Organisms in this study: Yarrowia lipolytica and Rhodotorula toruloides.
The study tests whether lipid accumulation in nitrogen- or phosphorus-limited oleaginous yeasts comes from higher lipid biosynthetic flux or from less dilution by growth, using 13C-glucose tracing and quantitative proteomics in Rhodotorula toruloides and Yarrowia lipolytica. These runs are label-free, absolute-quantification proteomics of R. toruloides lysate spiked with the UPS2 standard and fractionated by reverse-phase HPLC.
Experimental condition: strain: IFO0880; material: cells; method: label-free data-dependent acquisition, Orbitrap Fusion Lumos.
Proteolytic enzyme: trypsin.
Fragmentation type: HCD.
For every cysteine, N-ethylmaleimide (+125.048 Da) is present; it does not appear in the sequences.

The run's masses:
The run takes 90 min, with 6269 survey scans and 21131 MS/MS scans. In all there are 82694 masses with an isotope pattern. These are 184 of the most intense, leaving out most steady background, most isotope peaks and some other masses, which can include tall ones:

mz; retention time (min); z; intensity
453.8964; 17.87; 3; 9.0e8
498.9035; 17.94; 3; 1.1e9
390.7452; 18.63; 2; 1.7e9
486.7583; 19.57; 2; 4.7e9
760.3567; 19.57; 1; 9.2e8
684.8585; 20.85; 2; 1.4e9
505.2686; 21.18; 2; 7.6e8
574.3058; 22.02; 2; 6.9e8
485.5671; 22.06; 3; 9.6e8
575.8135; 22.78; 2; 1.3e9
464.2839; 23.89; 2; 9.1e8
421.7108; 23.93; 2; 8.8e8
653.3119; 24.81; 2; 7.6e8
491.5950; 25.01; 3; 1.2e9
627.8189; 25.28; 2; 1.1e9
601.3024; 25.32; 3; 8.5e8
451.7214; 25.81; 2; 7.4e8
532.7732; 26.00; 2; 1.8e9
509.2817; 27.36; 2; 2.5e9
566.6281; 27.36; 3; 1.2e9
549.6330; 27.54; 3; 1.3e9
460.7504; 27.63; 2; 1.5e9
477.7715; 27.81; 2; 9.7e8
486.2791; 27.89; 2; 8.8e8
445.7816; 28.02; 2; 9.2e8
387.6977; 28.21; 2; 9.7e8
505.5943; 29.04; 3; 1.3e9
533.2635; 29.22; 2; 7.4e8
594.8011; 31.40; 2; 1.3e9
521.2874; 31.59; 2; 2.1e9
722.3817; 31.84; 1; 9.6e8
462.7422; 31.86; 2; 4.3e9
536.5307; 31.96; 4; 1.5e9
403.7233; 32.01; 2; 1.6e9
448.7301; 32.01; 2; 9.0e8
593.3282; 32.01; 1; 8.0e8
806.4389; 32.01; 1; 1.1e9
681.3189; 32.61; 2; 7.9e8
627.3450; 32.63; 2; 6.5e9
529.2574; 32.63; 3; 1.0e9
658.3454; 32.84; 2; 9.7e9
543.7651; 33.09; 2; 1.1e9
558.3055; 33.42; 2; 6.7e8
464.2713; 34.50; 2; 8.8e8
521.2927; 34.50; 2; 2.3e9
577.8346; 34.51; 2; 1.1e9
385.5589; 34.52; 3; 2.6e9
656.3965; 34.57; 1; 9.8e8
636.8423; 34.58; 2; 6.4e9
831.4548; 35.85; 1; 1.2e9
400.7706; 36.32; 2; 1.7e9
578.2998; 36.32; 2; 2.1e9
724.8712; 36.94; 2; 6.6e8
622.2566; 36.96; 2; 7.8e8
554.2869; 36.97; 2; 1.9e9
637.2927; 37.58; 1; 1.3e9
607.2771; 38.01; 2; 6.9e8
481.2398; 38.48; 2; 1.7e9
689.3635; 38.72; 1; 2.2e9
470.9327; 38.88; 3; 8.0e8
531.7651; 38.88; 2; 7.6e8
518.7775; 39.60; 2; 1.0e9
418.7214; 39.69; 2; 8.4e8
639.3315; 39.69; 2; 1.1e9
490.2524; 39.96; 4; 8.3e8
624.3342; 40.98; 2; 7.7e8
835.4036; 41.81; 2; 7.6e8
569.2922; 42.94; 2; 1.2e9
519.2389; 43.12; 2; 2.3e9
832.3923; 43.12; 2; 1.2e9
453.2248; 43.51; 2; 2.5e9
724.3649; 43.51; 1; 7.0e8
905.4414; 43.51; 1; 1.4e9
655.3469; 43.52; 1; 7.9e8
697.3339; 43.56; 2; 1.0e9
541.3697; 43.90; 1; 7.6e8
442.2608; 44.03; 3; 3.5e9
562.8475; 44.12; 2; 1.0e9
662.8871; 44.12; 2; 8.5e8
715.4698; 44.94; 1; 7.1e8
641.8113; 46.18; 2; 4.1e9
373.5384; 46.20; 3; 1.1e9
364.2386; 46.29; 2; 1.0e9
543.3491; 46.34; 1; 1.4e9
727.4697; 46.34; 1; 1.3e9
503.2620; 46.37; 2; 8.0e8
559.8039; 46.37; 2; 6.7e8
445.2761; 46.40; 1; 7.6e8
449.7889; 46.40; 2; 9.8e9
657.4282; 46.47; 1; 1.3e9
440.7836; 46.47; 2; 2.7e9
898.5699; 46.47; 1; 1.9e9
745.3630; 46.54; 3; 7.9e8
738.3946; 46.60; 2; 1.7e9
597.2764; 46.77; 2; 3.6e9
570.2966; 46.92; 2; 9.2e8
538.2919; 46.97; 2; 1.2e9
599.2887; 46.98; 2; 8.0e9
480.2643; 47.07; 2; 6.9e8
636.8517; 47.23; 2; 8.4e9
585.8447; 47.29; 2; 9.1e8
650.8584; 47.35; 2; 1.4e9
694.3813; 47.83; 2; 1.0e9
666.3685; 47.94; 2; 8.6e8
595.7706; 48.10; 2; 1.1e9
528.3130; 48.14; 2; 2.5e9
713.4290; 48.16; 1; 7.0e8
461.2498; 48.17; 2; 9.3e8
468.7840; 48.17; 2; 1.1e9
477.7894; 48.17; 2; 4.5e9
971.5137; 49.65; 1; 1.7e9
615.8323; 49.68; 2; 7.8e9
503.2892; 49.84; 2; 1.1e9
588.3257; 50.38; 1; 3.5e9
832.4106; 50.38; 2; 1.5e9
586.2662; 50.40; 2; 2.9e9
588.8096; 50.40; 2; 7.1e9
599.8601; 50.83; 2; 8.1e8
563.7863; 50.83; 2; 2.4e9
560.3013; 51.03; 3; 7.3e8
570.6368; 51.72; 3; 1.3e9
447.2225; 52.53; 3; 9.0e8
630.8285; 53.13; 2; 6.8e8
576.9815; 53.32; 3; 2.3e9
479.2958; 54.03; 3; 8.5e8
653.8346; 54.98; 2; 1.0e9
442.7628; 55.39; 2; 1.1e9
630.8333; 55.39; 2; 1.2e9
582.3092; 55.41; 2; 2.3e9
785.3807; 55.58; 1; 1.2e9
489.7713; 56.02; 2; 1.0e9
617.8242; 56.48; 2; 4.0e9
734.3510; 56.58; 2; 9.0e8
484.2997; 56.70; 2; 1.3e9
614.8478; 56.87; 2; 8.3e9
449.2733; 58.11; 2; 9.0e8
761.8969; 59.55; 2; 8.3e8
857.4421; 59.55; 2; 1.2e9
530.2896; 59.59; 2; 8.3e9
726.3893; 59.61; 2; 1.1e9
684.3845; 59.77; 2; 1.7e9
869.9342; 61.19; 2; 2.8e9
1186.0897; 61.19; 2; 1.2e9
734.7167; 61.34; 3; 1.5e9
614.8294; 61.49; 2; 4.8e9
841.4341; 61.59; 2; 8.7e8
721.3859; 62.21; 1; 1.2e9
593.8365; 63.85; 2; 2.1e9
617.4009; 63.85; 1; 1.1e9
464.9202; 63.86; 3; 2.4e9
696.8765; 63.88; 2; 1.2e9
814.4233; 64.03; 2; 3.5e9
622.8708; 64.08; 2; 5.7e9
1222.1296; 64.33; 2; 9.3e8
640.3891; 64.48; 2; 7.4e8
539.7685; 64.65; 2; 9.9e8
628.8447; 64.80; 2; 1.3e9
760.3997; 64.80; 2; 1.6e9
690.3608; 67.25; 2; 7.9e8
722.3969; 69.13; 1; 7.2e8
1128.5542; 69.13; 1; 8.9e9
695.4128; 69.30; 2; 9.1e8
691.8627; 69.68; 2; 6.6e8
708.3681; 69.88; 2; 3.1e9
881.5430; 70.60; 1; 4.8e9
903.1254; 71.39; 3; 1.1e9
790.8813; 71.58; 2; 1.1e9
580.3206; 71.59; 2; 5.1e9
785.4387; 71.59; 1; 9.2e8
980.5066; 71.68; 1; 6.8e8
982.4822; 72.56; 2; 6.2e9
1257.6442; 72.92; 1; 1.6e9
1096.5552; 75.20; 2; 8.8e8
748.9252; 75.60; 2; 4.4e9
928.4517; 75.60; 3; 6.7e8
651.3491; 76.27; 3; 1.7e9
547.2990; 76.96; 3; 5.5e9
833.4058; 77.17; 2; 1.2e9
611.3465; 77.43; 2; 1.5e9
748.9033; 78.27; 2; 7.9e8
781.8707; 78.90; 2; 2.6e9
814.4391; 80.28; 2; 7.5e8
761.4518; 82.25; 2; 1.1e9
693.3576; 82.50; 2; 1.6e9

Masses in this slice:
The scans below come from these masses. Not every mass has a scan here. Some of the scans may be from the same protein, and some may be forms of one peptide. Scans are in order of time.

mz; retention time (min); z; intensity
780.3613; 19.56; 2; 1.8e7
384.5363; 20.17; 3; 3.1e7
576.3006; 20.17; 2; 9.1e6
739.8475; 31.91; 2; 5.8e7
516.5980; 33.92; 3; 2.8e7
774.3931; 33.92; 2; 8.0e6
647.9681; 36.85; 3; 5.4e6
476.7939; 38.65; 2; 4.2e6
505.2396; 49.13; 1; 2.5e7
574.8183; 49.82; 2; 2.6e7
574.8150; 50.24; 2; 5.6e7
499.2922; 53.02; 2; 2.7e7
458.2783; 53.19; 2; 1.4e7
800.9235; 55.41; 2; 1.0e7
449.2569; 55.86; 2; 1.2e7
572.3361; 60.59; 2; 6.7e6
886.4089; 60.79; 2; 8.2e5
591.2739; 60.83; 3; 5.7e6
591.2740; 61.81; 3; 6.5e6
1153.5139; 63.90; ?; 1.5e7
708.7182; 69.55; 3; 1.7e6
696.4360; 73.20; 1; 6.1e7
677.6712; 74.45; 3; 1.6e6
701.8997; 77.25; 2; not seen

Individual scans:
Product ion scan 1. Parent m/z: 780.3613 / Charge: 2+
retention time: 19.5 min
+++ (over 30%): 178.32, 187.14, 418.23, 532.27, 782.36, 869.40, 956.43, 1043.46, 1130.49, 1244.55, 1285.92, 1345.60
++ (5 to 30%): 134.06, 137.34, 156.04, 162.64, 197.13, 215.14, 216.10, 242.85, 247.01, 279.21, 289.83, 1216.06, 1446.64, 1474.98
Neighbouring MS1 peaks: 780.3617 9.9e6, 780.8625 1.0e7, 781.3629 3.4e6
Ions assigned:
187.14	a2
197.13	b2-H2O
215.14	b2
216.10	int. TN
418.23	y4
532.27	y5
782.36	y7
869.40	y8
956.43	y9
1043.46	y10
1130.49	y11
1244.55	y12
1345.60	y13
1446.64	y14
Peptide: ITTNSSSSSYNPSSK
Estimated confidence: near certain, 99%
Next best: none in contention
Protein: Short-chain dehydrogenase (FGENESH: predicted gene_3.544, A0A0K3CC86)

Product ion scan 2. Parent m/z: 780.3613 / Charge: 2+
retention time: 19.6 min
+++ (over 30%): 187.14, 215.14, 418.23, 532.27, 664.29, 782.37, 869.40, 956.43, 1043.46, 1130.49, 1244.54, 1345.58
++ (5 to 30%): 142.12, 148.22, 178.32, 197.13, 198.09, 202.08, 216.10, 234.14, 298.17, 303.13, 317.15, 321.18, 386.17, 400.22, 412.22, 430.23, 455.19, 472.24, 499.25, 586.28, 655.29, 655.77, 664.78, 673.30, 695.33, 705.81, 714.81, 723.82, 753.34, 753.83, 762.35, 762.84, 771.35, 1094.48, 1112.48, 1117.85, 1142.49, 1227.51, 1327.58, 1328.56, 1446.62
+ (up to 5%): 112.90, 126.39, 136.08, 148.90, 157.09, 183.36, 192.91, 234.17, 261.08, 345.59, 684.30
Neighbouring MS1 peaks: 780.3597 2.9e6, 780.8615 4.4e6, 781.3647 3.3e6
The same precursor as scan 1 and at about the same time. Shared peaks include scan 1's y7, y8, y9, y10, y11, y12, y13 and y14.
Ions assigned:
136.08	Imm-Y
187.14	a2
197.13	b2-H2O
198.09	int. TN-H2O
202.08	int. NS
215.14	b2
216.10	int. TN
234.14	y2
298.17	b3-H2O
303.13	int. TNS
317.15	int. TTN
321.18	y3
386.17	int. NPSS
400.22	y4-H2O
412.22	b4-H2O
418.23	y4
430.23	b4
499.25	b5-H2O
532.27	y5
586.28	b6-H2O
664.29	y13-H2O++
664.78	y13-NH3++
673.30	y13++
695.33	y6
714.81	y14-H2O++
723.82	y14++
771.35	parent-H2O++
782.37	y7
869.40	y8
956.43	y9
1043.46	y10
1112.48	y11-H2O
1130.49	y11
1142.49	b11
1227.51	y12-NH3
1244.54	y12
1327.58	y13-H2O
1328.56	y13-NH3
1345.58	y13
1446.62	y14
Peptide: ITTNSSSSSYNPSSK
Estimated confidence: near certain, 99%
Next best: none in contention
Protein: Short-chain dehydrogenase (FGENESH: predicted gene_3.544, A0A0K3CC86)

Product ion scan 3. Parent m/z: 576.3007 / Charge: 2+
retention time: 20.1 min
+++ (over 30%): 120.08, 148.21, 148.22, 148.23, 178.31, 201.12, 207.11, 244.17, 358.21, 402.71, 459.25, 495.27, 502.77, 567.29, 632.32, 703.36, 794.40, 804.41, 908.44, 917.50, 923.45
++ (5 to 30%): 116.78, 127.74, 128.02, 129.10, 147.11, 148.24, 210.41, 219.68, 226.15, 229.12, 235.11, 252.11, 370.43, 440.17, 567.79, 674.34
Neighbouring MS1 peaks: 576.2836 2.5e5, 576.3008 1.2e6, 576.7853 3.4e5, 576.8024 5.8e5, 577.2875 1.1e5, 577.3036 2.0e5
Ions assigned:
120.08	Imm-F
129.10	y1-H2O
147.11	y1
201.12	int. SL
207.11	a2
226.15	y2-H2O
235.11	b2
244.17	y2
252.11	int. HN
358.21	y3
402.71	y7++
459.25	y8++
495.27	y4
502.77	y9++
567.29	parent-H2O++
567.79	parent-NH3++
632.32	y5
703.36	y6
794.40	b7
804.41	y7
908.44	b8
917.50	y8
Peptide: FSLTAHHNPK
Estimated confidence: near certain, 99%
Next best: none in contention
Protein: Coronin (FGENESH: predicted gene_3.247, A0A0K3CBL6)

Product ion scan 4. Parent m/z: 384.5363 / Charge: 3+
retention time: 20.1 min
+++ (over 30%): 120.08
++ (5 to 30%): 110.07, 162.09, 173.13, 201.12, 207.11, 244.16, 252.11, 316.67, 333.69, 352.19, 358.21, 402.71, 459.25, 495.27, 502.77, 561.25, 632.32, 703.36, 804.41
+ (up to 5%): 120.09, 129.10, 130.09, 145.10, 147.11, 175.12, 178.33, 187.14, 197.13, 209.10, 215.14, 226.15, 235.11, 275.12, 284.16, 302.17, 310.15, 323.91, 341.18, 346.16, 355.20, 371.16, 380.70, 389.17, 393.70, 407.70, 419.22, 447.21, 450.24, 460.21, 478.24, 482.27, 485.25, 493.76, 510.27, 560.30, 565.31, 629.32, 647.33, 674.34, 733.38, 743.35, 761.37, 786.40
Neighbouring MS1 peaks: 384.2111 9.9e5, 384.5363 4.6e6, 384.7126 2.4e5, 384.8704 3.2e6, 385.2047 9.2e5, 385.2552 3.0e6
The same neutral mass as scan 3, in a different charge state and at about the same time. Recurring here: that scan's y3, y4, y5, y6, y7, y7++, y8++ and y9++.
Ions assigned:
110.07	Imm-H
120.08	Imm-F
129.10	y1-H2O
130.09	y1-NH3
147.11	y1
173.13	int. SL-CO
187.14	int. LT-CO
197.13	int. LT-H2O
201.12	int. SL
207.11	a2
209.10	int. AH
215.14	int. LT
226.15	y2-H2O
235.11	b2
244.16	y2
252.11	int. HN
275.12	int. HH
284.16	int. SLT-H2O
302.17	int. SLT
310.15	int. TAH
316.67	y5++
341.18	y3-NH3
346.16	int. AHH
352.19	y6++
358.21	y3
389.17	int. HHN
393.70	y7-H2O++
402.71	y7++
447.21	int. TAHH
450.24	y8-H2O++
459.25	y8++
460.21	int. AHHN
478.24	y4-NH3
493.76	y9-H2O++
495.27	y4
502.77	y9++
632.32	y5
703.36	y6
786.40	y7-H2O
804.41	y7
Peptide: FSLTAHHNPK
Estimated confidence: near certain, 99%
Next best: none in contention
Protein: Coronin (FGENESH: predicted gene_3.247, A0A0K3CBL6)

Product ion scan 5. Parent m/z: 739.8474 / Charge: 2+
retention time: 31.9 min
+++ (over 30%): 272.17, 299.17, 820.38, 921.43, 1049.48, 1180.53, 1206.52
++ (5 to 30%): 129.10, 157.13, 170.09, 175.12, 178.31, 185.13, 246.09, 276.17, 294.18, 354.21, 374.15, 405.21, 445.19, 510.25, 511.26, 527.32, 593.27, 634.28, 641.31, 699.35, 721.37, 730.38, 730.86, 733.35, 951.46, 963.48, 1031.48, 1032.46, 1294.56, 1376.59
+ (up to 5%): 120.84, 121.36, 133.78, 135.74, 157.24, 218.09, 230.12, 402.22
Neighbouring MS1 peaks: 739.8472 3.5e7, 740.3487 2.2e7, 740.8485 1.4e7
Ions assigned:
157.13	a2
175.12	y1
185.13	b2
276.17	y2
299.17	b3
374.15	int. NMQ
405.21	y3
634.28	y5
641.31	b6-H2O
733.35	y6
820.38	y7
921.43	y8
1031.48	y9-H2O
1032.46	y9-NH3
1049.48	y9
1180.53	y10
1294.56	y11
Peptide: LANMQTSVNDETR
Estimated confidence: near certain, 99%
Next best: none in contention
Protein: a variant or close relative of DNA mismatch repair protein (FGENESH: predicted gene_2.288, A0A0K3C8R2)

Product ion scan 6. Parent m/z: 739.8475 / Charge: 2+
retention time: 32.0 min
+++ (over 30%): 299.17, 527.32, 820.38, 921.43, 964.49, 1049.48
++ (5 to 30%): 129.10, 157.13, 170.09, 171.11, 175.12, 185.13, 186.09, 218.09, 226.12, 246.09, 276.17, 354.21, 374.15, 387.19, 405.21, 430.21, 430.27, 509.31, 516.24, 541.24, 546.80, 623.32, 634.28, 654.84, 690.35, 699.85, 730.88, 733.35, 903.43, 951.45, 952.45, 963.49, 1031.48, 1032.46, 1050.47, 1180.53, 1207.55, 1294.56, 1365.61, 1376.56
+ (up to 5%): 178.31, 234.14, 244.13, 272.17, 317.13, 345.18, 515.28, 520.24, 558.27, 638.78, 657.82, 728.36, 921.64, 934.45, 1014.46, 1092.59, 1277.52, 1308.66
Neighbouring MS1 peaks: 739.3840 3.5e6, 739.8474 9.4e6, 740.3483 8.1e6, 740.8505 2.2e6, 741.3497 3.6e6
The same precursor as scan 5 and at about the same time. Recurring here: that scan's y3, y5, y6, y7, y8, y9, y10 and y11.
Ions assigned:
157.13	a2
175.12	y1
185.13	b2
186.09	int. AN
218.09	int. NM-CO
246.09	int. NM
276.17	y2
299.17	b3
317.13	int. ANM
374.15	int. NMQ
405.21	y3
430.21	b4
516.24	y9-H2O++
520.24	y4
541.24	b5-NH3
558.27	b5
634.28	y5
638.78	y11-H2O++
733.35	y6
820.38	y7
903.43	y8-H2O
921.43	y8
1031.48	y9-H2O
1032.46	y9-NH3
1049.48	y9
1180.53	y10
1277.52	y11-NH3
1294.56	y11
1365.61	y12
Peptide: LANMQTSVNDETR
Estimated confidence: near certain, 99%
Next best: none in contention
Protein: a variant or close relative of DNA mismatch repair protein (FGENESH: predicted gene_2.288, A0A0K3C8R2)

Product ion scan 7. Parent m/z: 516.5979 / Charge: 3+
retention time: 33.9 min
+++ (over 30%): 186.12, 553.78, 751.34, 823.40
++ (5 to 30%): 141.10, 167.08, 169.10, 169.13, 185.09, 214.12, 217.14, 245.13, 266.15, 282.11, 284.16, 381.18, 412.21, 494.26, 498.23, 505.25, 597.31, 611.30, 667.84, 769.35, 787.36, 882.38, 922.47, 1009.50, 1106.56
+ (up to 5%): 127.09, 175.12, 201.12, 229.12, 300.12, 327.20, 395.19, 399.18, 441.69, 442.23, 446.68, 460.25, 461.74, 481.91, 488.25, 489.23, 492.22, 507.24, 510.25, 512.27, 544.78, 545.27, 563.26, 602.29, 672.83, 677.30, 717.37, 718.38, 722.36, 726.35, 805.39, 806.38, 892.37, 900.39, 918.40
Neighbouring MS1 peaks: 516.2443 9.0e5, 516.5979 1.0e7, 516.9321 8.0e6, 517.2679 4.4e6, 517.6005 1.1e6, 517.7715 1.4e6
Ions assigned:
167.08	int. PS-H2O
185.09	int. PS
186.12	a2
201.12	int. LD-CO
214.12	b2
229.12	int. LD
266.15	int. PSV-H2O
282.11	int. DPS-H2O
284.16	int. PSV
300.12	int. DPS
327.20	b3
412.21	y7++
442.23	b4
460.25	y4
461.74	y8++
492.22	int. PEHQ
510.25	int. PSVPE
545.27	y10-NH3++
553.78	y10++
563.26	int. PEHQA
597.31	y5
602.29	y11-H2O++
611.30	y11++
667.84	y12++
677.30	int. PEHQAN
717.37	y13++
726.35	y6
805.39	y7-H2O
806.38	y7-NH3
823.40	y7
922.47	y8
1009.50	y9
1106.56	y10
Peptide: NVLDPSVPEHQANK
Estimated confidence: near certain, 99%
Next best: none in contention
Protein: Coronin (FGENESH: predicted gene_3.247, A0A0K3CBL6)

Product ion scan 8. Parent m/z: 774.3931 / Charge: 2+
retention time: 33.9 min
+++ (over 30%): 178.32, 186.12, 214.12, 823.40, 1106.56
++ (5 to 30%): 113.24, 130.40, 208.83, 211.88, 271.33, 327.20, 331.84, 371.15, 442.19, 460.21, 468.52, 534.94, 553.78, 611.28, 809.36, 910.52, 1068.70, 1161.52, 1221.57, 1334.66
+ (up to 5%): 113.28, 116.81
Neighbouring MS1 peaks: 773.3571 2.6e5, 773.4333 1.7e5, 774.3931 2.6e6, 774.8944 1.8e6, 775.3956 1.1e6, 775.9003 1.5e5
The same neutral mass as scan 7, in a different charge state and at about the same time. Recurring here: that scan's b2, b3, y7, y10, y10++ and y11++.
Ions assigned:
186.12	a2
214.12	b2
327.20	b3
553.78	y10++
611.28	y11++
823.40	y7
1106.56	y10
1221.57	y11
1334.66	y12
Peptide: NVLDPSVPEHQANK
Estimated confidence: very likely, 90%
Next best: none in contention
Protein: Coronin (FGENESH: predicted gene_3.247, A0A0K3CBL6)

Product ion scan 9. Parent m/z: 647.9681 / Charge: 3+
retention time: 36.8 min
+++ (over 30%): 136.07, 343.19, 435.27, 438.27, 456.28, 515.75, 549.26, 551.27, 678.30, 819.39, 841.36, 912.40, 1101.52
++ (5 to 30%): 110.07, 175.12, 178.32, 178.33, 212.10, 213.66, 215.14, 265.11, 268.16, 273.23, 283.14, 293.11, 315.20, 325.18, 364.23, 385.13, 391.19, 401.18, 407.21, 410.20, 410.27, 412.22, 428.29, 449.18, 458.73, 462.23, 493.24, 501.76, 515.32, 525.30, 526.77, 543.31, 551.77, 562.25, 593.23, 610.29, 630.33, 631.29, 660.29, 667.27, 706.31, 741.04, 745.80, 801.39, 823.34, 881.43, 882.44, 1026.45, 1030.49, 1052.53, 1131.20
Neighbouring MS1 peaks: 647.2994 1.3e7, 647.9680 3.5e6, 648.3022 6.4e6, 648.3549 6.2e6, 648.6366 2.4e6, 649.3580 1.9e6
Ions assigned:
110.07	Imm-H
136.07	Imm-Y
175.12	y1
212.10	int. PN
265.11	int. YE-CO
283.14	int. PNA
293.11	int. YE
364.23	b3
385.13	int. PGDD
391.19	y3
410.20	b8++
435.27	b4
458.73	b9++
462.23	y4
515.75	b10++
549.26	y5
551.27	b11++
562.25	y10++
660.29	y6-H2O
678.30	y6
745.80	y14-NH3++
819.39	b8
841.36	y7
912.40	y8
1026.45	y9
1030.49	b10
1101.52	b11
Peptide: ILHAPGDDPNAYESASER
Estimated confidence: near certain, 99%
Next best: none in contention
Protein: E2 ubiquitin-conjugating enzyme (Rt10032_c06g2679, A0A511KEB2)

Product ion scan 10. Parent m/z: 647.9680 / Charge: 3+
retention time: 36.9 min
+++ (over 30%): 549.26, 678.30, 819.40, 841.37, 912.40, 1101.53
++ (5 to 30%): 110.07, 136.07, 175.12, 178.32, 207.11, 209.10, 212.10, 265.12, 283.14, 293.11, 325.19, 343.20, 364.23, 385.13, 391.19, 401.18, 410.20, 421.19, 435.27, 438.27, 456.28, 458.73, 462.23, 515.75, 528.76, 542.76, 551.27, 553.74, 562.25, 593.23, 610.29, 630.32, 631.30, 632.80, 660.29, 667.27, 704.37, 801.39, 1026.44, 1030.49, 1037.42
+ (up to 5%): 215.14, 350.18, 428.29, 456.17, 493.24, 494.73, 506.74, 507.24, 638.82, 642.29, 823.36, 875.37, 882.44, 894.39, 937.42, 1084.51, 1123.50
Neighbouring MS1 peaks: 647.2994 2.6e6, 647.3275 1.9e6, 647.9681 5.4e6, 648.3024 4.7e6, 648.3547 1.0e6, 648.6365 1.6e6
The same precursor as scan 9 and at about the same time. The peaks in common include scan 9's y3, y4, y5, y6, y7, y8, y9 and y10++.
Ions assigned:
110.07	Imm-H
136.07	Imm-Y
175.12	y1
209.10	int. HA
212.10	int. PN
265.12	int. YE-CO
283.14	int. PNA
293.11	int. YE
364.23	b3
385.13	int. PGDD
391.19	y3
410.20	b8++
421.19	y7++
435.27	b4
458.73	b9++
462.23	y4
506.74	b10-H2O++
507.24	b10-NH3++
515.75	b10++
542.76	b11-NH3++
549.26	y5
551.27	b11++
553.74	y10-NH3++
562.25	y10++
632.80	b12++
642.29	parent-NH3+++
660.29	y6-H2O
678.30	y6
704.37	b7
801.39	b8-H2O
819.40	b8
823.36	y7-H2O
841.37	y7
894.39	y8-H2O
912.40	y8
1026.44	y9
1030.49	b10
1101.53	b11
1123.50	y10
Peptide: ILHAPGDDPNAYESASER
Estimated confidence: near certain, 99%
Next best: none in contention
Protein: E2 ubiquitin-conjugating enzyme (Rt10032_c06g2679, A0A511KEB2)

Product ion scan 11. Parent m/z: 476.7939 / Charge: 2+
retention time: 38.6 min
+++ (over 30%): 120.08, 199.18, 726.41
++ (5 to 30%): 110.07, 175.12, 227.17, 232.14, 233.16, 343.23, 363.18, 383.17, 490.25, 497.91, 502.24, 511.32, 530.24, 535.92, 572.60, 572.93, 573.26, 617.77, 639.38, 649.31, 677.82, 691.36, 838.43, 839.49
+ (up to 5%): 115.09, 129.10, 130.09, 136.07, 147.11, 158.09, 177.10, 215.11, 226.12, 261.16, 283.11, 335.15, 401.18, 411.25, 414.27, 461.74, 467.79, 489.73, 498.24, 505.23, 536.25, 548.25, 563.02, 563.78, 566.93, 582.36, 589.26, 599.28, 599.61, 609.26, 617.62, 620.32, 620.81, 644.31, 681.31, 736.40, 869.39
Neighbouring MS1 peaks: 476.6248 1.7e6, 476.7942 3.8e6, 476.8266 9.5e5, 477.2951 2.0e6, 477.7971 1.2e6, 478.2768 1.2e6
Ions assigned:
129.10	y1-H2O
130.09	y1-NH3
147.11	y1
199.18	a2
226.12	int. GAP
227.17	b2
343.23	y3
411.25	y9-H2O++
414.27	y4
467.79	parent-H2O++
511.32	y5
582.36	y6
639.38	y7
726.41	y8
839.49	y9
Peptide: LLSGAPAPVK
Estimated confidence: near certain, 99%
Next best: none in contention
Protein: Coronin (FGENESH: predicted gene_3.247, A0A0K3CBL6)

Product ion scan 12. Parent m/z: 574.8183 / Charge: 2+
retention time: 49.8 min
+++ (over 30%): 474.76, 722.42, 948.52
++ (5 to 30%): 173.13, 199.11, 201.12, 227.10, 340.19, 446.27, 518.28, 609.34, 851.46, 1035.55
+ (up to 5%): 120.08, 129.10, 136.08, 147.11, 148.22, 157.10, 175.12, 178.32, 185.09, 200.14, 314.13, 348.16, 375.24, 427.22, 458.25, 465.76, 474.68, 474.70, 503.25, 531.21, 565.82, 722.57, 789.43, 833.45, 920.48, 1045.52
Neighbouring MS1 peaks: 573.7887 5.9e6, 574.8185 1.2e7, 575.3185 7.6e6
Ions assigned:
136.08	Imm-Y
157.10	int. SP-CO
173.13	a2
175.12	y1
185.09	int. SP
199.11	int. PE-CO
201.12	b2
227.10	int. PE
314.13	int. SPE
340.19	int. PEL
375.24	y3
427.22	b4
446.27	y4
465.76	y8-H2O++
474.76	y8++
503.25	int. PELY
518.28	y9++
565.82	parent-H2O++
609.34	y5
722.42	y6
833.45	y7-H2O
851.46	y7
948.52	y8
1035.55	y9
Peptide: ISPELYATVR
Estimated confidence: near certain, 99%
Next best: none in contention
Protein: Uncharacterized protein (FGENESH: predicted gene_15.118, A0A0K3CUM1)

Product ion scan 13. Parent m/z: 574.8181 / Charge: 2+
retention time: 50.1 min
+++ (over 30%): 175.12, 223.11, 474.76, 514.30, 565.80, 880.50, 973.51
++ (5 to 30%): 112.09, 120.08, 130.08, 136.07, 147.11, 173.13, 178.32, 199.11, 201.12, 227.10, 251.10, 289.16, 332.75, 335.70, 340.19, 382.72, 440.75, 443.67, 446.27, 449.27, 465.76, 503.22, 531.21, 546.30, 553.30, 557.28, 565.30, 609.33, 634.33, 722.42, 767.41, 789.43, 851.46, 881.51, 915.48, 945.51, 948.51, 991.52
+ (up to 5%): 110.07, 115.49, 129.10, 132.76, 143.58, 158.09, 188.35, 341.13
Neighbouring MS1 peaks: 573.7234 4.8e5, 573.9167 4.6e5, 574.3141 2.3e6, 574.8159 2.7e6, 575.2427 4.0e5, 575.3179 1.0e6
Same precursor as scan 12 and at about the same time. The peaks in common include that scan's b2, y1, y4, y5, y6, y7, y8 and y8++.
Ions assigned:
112.09	Imm-R-NH3
136.07	Imm-Y
158.09	y1-NH3
173.13	a2
175.12	y1
199.11	int. PE-CO
201.12	b2
227.10	int. PE
340.19	int. PEL
446.27	y4
465.76	y8-H2O++
474.76	y8++
609.33	y5
722.42	y6
851.46	y7
948.51	y8
Peptide: ISPELYATVR
Estimated confidence: near certain, 99%
Next best: none in contention
Protein: Uncharacterized protein (FGENESH: predicted gene_15.118, A0A0K3CUM1)

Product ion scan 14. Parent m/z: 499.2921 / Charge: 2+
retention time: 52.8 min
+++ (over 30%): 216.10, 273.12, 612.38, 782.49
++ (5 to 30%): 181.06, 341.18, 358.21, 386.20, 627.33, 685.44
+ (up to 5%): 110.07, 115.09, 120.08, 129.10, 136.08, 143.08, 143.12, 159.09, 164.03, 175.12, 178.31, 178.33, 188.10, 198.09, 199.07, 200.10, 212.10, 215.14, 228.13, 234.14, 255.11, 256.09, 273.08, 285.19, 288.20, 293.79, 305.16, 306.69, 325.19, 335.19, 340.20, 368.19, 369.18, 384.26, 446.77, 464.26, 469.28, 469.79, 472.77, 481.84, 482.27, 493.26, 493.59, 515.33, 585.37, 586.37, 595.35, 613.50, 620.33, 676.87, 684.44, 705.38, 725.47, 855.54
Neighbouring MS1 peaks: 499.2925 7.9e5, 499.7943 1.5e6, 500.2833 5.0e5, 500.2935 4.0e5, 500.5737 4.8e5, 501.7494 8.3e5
Ions assigned:
175.12	y1
188.10	a2
198.09	b2-H2O
199.07	b2-NH3
212.10	int. PN
216.10	b2
228.13	int. NL
255.11	b3-H2O
256.09	b3-NH3
273.12	b3
288.20	y2
306.69	y5++
325.19	int. IPN
358.21	a4
368.19	b4-H2O
369.18	b4-NH3
384.26	y3-NH3
386.20	b4
515.33	y4
595.35	y5-NH3
612.38	y5
725.47	y6
782.49	y7
Peptide: SQGIPNLIR
Estimated confidence: near certain, 99%
Next best: none in contention
Protein: DNA mismatch repair protein (FGENESH: predicted gene_2.288, A0A0K3C8R2)

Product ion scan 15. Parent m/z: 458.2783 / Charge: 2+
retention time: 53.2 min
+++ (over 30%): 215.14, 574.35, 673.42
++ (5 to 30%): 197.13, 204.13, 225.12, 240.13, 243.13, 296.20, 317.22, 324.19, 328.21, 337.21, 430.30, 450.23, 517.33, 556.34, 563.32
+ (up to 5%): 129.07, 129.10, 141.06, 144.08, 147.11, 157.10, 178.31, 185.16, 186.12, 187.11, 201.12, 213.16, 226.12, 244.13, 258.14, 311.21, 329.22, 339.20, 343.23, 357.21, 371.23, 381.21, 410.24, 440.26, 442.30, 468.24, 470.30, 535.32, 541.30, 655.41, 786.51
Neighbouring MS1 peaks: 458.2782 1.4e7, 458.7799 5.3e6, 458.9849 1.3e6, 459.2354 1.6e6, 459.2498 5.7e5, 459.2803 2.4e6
Ions assigned:
129.10	y1-H2O
147.11	y1
157.10	int. VG
185.16	int. LV-CO
186.12	y2-H2O
187.11	y2-NH3
201.12	int. SI
204.13	y2
213.16	int. LV
215.14	a2
225.12	b2-H2O
226.12	int. VGS-H2O
240.13	int. GSI-H2O
243.13	b2
244.13	int. VGS
258.14	int. GSI
317.22	y3
324.19	b3-H2O
328.21	y7-H2O++
337.21	y7++
357.21	int. LVGS
371.23	int. GSII
381.21	b4-H2O
430.30	y4
468.24	b5-H2O
517.33	y5
556.34	y6-H2O
574.35	y6
655.41	y7-H2O
673.42	y7
786.51	y8
Peptide: ELVGSIIGK
Estimated confidence: near certain, 99%
Next best: none in contention
Protein: BY PROTMAP: gi|472588468|gb|EMS25940.1| poly(RC)-binding protein 2/3/4 [Rhodosporidium toruloides NP11] gi|647396260|emb|CDR38284.1| RHTO0S03e07580g1_1 [Rhodosporidium toruloides] (FGENESH: predicted gene_1.556, A0A0K3C869)

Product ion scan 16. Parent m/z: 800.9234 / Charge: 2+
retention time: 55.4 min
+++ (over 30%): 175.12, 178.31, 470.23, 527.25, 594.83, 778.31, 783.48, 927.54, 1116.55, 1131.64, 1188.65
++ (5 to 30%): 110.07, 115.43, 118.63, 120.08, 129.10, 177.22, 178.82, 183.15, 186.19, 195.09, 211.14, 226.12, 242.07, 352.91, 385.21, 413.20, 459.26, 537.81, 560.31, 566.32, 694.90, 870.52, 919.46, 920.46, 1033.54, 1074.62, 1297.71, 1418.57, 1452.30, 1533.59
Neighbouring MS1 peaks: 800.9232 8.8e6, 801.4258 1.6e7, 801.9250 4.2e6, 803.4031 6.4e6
Ions assigned:
120.08	Imm-F
129.10	y1-H2O
226.12	int. PQ
385.21	a4
413.20	b4
470.23	b5
527.25	b6
537.81	y10++
566.32	y11++
594.83	y12++
694.90	y14++
870.52	y8
927.54	y9
1074.62	y10
1116.55	b12
1131.64	y11
1188.65	y12
Peptide: [Gln->pyro-Glu]-QTSLGGFGASARPQLK
Estimated confidence: very likely, 90%
Next best: none in contention
Protein: DNA mismatch repair protein (FGENESH: predicted gene_2.288, A0A0K3C8R2)

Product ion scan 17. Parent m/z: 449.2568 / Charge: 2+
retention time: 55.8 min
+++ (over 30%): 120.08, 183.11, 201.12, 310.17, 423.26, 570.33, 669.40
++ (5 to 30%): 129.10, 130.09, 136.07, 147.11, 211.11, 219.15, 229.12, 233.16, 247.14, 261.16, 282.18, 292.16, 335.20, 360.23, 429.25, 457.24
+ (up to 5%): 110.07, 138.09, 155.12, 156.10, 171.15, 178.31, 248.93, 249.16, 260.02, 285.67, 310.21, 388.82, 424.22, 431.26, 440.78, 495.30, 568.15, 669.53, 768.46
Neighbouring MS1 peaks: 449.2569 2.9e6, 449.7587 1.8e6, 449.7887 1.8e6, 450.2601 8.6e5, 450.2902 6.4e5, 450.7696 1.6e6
Ions assigned:
120.08	Imm-F
129.10	y1-H2O
130.09	y1-NH3
136.07	Imm-Y
147.11	y1
201.12	a2
211.11	b2-H2O
219.15	int. VF-CO
229.12	b2
233.16	int. FL-CO
247.14	int. VF
261.16	int. FL
285.67	y4++
292.16	y2-H2O
310.17	y2
335.20	y5++
360.23	int. VFL
423.26	y3
424.22	int. FLY
457.24	b4-H2O
570.33	y4
669.40	y5
768.46	y6
Peptide: EVVFLYK
Estimated confidence: near certain, 99%
Next best: none in contention
Protein: DNA mismatch repair protein (FGENESH: predicted gene_2.288, A0A0K3C8R2)

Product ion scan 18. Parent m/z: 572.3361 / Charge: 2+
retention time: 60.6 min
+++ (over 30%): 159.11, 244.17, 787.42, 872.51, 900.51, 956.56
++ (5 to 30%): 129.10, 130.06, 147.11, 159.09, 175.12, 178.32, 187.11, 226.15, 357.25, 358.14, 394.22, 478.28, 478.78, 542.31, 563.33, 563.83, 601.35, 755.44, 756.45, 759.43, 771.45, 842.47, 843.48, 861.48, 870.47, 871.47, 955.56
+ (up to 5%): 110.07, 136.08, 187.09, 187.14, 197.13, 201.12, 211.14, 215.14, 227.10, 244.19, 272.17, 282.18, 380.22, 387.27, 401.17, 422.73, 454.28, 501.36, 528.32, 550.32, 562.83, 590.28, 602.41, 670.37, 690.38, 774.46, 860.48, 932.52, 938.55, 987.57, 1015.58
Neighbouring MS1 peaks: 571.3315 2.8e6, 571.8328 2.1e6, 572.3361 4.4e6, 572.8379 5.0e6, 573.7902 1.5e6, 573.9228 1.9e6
Ions assigned:
129.10	y1-H2O
147.11	y1
159.09	Imm-W
197.13	int. PV
211.14	int. LP
226.15	y2-H2O
244.17	y2
272.17	y4++
357.25	y3
394.22	b6++
454.28	b4
563.33	parent-H2O++
563.83	parent-NH3++
601.35	b5
759.43	a6
787.42	b6
872.51	a7
900.51	b7
987.57	y8
Peptide: RTPVFWLPK
Estimated confidence: very likely, 90%
Next best: none in contention
Protein: Protein GET1 (FGENESH: predicted gene_3.239, A0A0K3CBB8)

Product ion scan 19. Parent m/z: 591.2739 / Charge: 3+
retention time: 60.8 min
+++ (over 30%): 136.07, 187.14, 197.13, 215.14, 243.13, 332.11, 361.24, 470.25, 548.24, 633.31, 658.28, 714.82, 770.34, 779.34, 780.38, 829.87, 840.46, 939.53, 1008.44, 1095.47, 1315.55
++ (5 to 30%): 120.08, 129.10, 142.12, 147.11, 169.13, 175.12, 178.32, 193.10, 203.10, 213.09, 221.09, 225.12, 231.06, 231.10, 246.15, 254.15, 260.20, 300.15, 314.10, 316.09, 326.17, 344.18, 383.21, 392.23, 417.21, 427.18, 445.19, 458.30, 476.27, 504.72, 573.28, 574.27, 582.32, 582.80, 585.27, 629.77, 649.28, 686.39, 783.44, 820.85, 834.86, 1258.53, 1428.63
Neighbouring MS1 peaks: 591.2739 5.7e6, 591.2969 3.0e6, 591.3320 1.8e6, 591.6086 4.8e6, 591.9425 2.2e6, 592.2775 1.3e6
Ions assigned:
120.08	Imm-F
136.07	Imm-Y
175.12	y1
187.14	a2
193.10	int. GY-CO
197.13	b2-H2O
203.10	int. TE-CO
213.09	int. TE-H2O
215.14	b2
221.09	int. GY
231.10	int. TE
246.15	y2
300.15	int. ELG
316.09	int. SC
326.17	b3-H2O
344.18	b3
383.21	y3
470.25	y4
504.72	y7++
548.24	y8++
585.27	parent-H2O+++
629.77	y9++
633.31	y5
649.28	y10-H2O++
658.28	y10++
714.82	y11++
770.34	y12-H2O++
779.34	y12++
780.38	y6
820.85	y13-H2O++
829.87	y13++
1008.44	y7
1095.47	y8
1258.53	y9
1315.55	y10
1428.63	y11
Peptide: ITELGYSCFYSHAR
Estimated confidence: near certain, 99%
Next best: none in contention
Protein: RNA helicase (FGENESH: predicted gene_18.30, A0A0K3CR90)
Probably co-isolated: IEVGPPMPLTK (2+, m/z 591.33): y1 147.11, b2 243.13, y3 361.24, y4 458.30, y6 686.39, y7 783.44, y8 840.46, y9 939.53

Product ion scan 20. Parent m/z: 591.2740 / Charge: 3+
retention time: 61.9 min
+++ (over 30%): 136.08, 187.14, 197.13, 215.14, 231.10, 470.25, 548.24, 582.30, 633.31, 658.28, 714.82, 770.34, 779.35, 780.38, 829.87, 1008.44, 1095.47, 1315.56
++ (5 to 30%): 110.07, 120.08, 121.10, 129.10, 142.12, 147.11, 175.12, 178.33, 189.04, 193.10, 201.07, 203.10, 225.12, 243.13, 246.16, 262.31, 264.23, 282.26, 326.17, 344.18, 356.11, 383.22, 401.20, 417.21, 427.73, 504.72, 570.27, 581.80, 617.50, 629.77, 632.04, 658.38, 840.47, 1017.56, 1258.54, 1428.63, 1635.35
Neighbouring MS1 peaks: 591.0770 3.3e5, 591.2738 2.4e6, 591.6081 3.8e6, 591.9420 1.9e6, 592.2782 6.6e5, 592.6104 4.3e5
The same precursor as scan 19. The peaks in common include scan 19's y9, y9++, y10, y10++, y11, y11++, y12++ and y13++.
Ions assigned:
110.07	Imm-H
120.08	Imm-F
136.08	Imm-Y
175.12	y1
187.14	a2
197.13	b2-H2O
203.10	int. TE-CO
215.14	b2
225.12	int. EL-H2O
231.10	int. TE
243.13	int. EL
246.16	y2
326.17	b3-H2O
344.18	b3
383.22	y3
401.20	int. TELG
470.25	y4
504.72	y7++
548.24	y8++
629.77	y9++
633.31	y5
658.28	y10++
714.82	y11++
770.34	y12-H2O++
779.35	y12++
780.38	y6
829.87	y13++
1008.44	y7
1095.47	y8
1258.54	y9
1315.56	y10
1428.63	y11
Peptide: ITELGYSCFYSHAR
Estimated confidence: near certain, 99%
Next best: none in contention
Protein: RNA helicase (FGENESH: predicted gene_18.30, A0A0K3CR90)

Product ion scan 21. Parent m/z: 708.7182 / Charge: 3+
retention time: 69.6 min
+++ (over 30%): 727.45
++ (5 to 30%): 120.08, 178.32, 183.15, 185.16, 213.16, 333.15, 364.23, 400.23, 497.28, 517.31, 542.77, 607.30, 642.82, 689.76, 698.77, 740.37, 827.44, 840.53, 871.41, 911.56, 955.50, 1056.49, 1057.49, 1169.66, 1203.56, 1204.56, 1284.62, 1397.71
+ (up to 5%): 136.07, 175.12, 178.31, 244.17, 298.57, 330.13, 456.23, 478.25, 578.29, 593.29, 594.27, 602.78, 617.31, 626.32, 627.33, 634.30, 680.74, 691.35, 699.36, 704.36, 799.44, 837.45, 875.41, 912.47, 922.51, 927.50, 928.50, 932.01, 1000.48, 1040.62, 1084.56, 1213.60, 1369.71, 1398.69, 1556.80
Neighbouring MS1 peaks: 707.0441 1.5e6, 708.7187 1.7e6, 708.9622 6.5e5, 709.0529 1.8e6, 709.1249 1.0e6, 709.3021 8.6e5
Ions assigned:
120.08	Imm-F
175.12	y1
330.13	int. EEA
364.23	y7++
478.25	b8++
517.31	y5
542.77	b9++
607.30	b10++
617.31	b5
634.30	b11-NH3++
642.82	b11++
699.36	b12++
727.45	y7
827.44	b7
840.53	y8
911.56	y9
955.50	b8
1040.62	y10
1084.56	b9
1169.66	y11
1213.60	b10
1284.62	b11
1369.71	a12
1397.71	b12
Peptide: FERPSPIQEEAIPIALTGR
Estimated confidence: near certain, 99%
Next best: none in contention
Protein: RNA helicase (FGENESH: predicted gene_18.30, A0A0K3CR90)

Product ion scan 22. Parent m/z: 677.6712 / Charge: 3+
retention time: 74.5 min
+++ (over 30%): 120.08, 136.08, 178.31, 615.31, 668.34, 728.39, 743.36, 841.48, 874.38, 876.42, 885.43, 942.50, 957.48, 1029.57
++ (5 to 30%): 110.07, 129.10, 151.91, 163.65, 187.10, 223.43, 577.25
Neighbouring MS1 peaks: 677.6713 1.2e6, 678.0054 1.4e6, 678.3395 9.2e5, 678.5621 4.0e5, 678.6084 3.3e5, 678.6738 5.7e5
Ions assigned:
120.08	Imm-F
129.10	y1-H2O
615.31	y5
728.39	y6
743.36	b16-H2O++
841.48	y7
874.38	b10
885.43	y18-H2O++
1029.57	y9
Peptide: KDPSSTGGGSQSTLLSFFSK
Estimated confidence: very likely, 90%
Next best: none in contention
Protein: DNA mismatch repair protein (FGENESH: predicted gene_2.288, A0A0K3C8R2)

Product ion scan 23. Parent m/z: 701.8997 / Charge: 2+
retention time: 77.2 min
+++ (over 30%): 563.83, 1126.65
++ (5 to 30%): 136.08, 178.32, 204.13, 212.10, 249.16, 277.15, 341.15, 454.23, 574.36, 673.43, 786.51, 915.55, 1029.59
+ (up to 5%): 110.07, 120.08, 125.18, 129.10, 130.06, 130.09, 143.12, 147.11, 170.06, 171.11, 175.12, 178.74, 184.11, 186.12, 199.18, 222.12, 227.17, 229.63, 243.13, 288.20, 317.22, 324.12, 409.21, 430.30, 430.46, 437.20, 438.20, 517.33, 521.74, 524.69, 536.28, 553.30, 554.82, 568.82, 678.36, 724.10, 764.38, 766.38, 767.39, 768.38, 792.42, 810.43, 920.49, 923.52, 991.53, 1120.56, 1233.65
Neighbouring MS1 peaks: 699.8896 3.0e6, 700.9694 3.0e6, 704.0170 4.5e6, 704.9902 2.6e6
Against scan 15, the neutral mass is about 487.24 Da heavier. Shared peaks include scan 15's y1, y2, y3, y4, y5, y6, y7 and y8.
Ions assigned:
129.10	y1-H2O
130.09	y1-NH3
136.08	Imm-Y
143.12	int. IG-CO
147.11	y1
171.11	int. IG
184.11	int. PN-CO
186.12	y2-H2O
199.18	int. II-CO
204.13	y2
212.10	int. PN
227.17	int. II
243.13	int. EL
249.16	a2
277.15	b2
317.22	y3
341.15	int. PNE
430.30	y4
454.23	int. IPNE
517.33	y5
553.30	int. PNELV
554.82	y11-H2O++
563.83	y11++
574.36	y6
673.43	y7
786.51	y8
915.55	y9
1029.59	y10
1126.65	y11
Peptide: YIPNELVGSIIGK
Estimated confidence: near certain, 99%
Next best: none in contention
Protein: BY PROTMAP: gi|472588468|gb|EMS25940.1| poly(RC)-binding protein 2/3/4 [Rhodosporidium toruloides NP11] gi|647396260|emb|CDR38284.1| RHTO0S03e07580g1_1 [Rhodosporidium toruloides] (FGENESH: predicted gene_1.556, A0A0K3C869)

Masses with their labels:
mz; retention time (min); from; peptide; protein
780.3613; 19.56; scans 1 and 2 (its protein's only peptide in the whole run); ITTNSSSSSYNPSSK; Short-chain dehydrogenase (A0A0K3CC86) (rests on one peptide)
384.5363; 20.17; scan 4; FSLTAHHNPK; Coronin (A0A0K3CBL6)
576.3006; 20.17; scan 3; FSLTAHHNPK; Coronin (A0A0K3CBL6)
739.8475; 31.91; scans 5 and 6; LANMQTSVNDETR; a variant or close relative of DNA mismatch repair protein (A0A0K3C8R2)
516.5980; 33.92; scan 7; NVLDPSVPEHQANK; Coronin (A0A0K3CBL6)
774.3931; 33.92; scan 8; NVLDPSVPEHQANK; Coronin (A0A0K3CBL6)
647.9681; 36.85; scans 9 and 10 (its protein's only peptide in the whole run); ILHAPGDDPNAYESASER; E2 ubiquitin-conjugating enzyme (A0A511KEB2) (rests on one peptide)
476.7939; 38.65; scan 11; LLSGAPAPVK; Coronin (A0A0K3CBL6)
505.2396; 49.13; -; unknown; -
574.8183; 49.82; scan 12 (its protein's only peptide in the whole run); ISPELYATVR; Uncharacterized protein (A0A0K3CUM1) (rests on one peptide)
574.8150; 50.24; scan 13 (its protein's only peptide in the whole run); ISPELYATVR; Uncharacterized protein (A0A0K3CUM1) (rests on one peptide)
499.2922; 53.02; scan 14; SQGIPNLIR; DNA mismatch repair protein (A0A0K3C8R2)
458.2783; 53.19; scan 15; ELVGSIIGK; BY PROTMAP: gi|472588468|gb|EMS25940.1| poly(RC)-binding protein 2/3/4 [Rhodosporidium toruloides NP11] gi|647396260|emb|CDR38284.1| RHTO0S03e07580g1_1 [Rhodosporidium toruloides] (A0A0K3C869)
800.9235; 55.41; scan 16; [Gln->pyro-Glu]-QTSLGGFGASARPQLK; DNA mismatch repair protein (A0A0K3C8R2)
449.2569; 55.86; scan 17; EVVFLYK; DNA mismatch repair protein (A0A0K3C8R2)
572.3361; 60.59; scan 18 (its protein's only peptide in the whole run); RTPVFWLPK; Protein GET1 (A0A0K3CBB8) (rests on one peptide)
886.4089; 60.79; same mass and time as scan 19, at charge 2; ITELGYSCFYSHAR; RNA helicase (A0A0K3CR90)
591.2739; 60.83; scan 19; ITELGYSCFYSHAR; RNA helicase (A0A0K3CR90)
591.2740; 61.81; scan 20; ITELGYSCFYSHAR; RNA helicase (A0A0K3CR90)
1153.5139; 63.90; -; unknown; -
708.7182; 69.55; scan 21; FERPSPIQEEAIPIALTGR; RNA helicase (A0A0K3CR90)
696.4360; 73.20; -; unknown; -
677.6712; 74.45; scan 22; KDPSSTGGGSQSTLLSFFSK; DNA mismatch repair protein (A0A0K3C8R2)
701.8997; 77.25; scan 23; YIPNELVGSIIGK; BY PROTMAP: gi|472588468|gb|EMS25940.1| poly(RC)-binding protein 2/3/4 [Rhodosporidium toruloides NP11] gi|647396260|emb|CDR38284.1| RHTO0S03e07580g1_1 [Rhodosporidium toruloides] (A0A0K3C869)

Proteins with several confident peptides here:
- Scans 3, 4, 7, 8 and 11: 3 peptides of Coronin (FGENESH: predicted gene_3.247, A0A0K3CBL6). These scans cover residues 32-41, 113-126 and 1228-1237 of its 1709 residues.
- Scans 5, 6, 14, 16, 17 and 22: 5 peptides of DNA mismatch repair protein (FGENESH: predicted gene_2.288, A0A0K3C8R2) or of its close relatives.
- Scans 15 and 23: 2 peptides of BY PROTMAP: gi|472588468|gb|EMS25940.1| poly(RC)-binding protein 2/3/4 [Rhodosporidium toruloides NP11] gi|647396260|emb|CDR38284.1| RHTO0S03e07580g1_1 [Rhodosporidium toruloides] (FGENESH: predicted gene_1.556, A0A0K3C869). These scans cover residues 300-312 of its 379 residues.
- Scans 19, 20 and 21: 2 peptides of RNA helicase (FGENESH: predicted gene_18.30, A0A0K3CR90). These scans cover residues 62-80 and 299-312 of its 557 residues.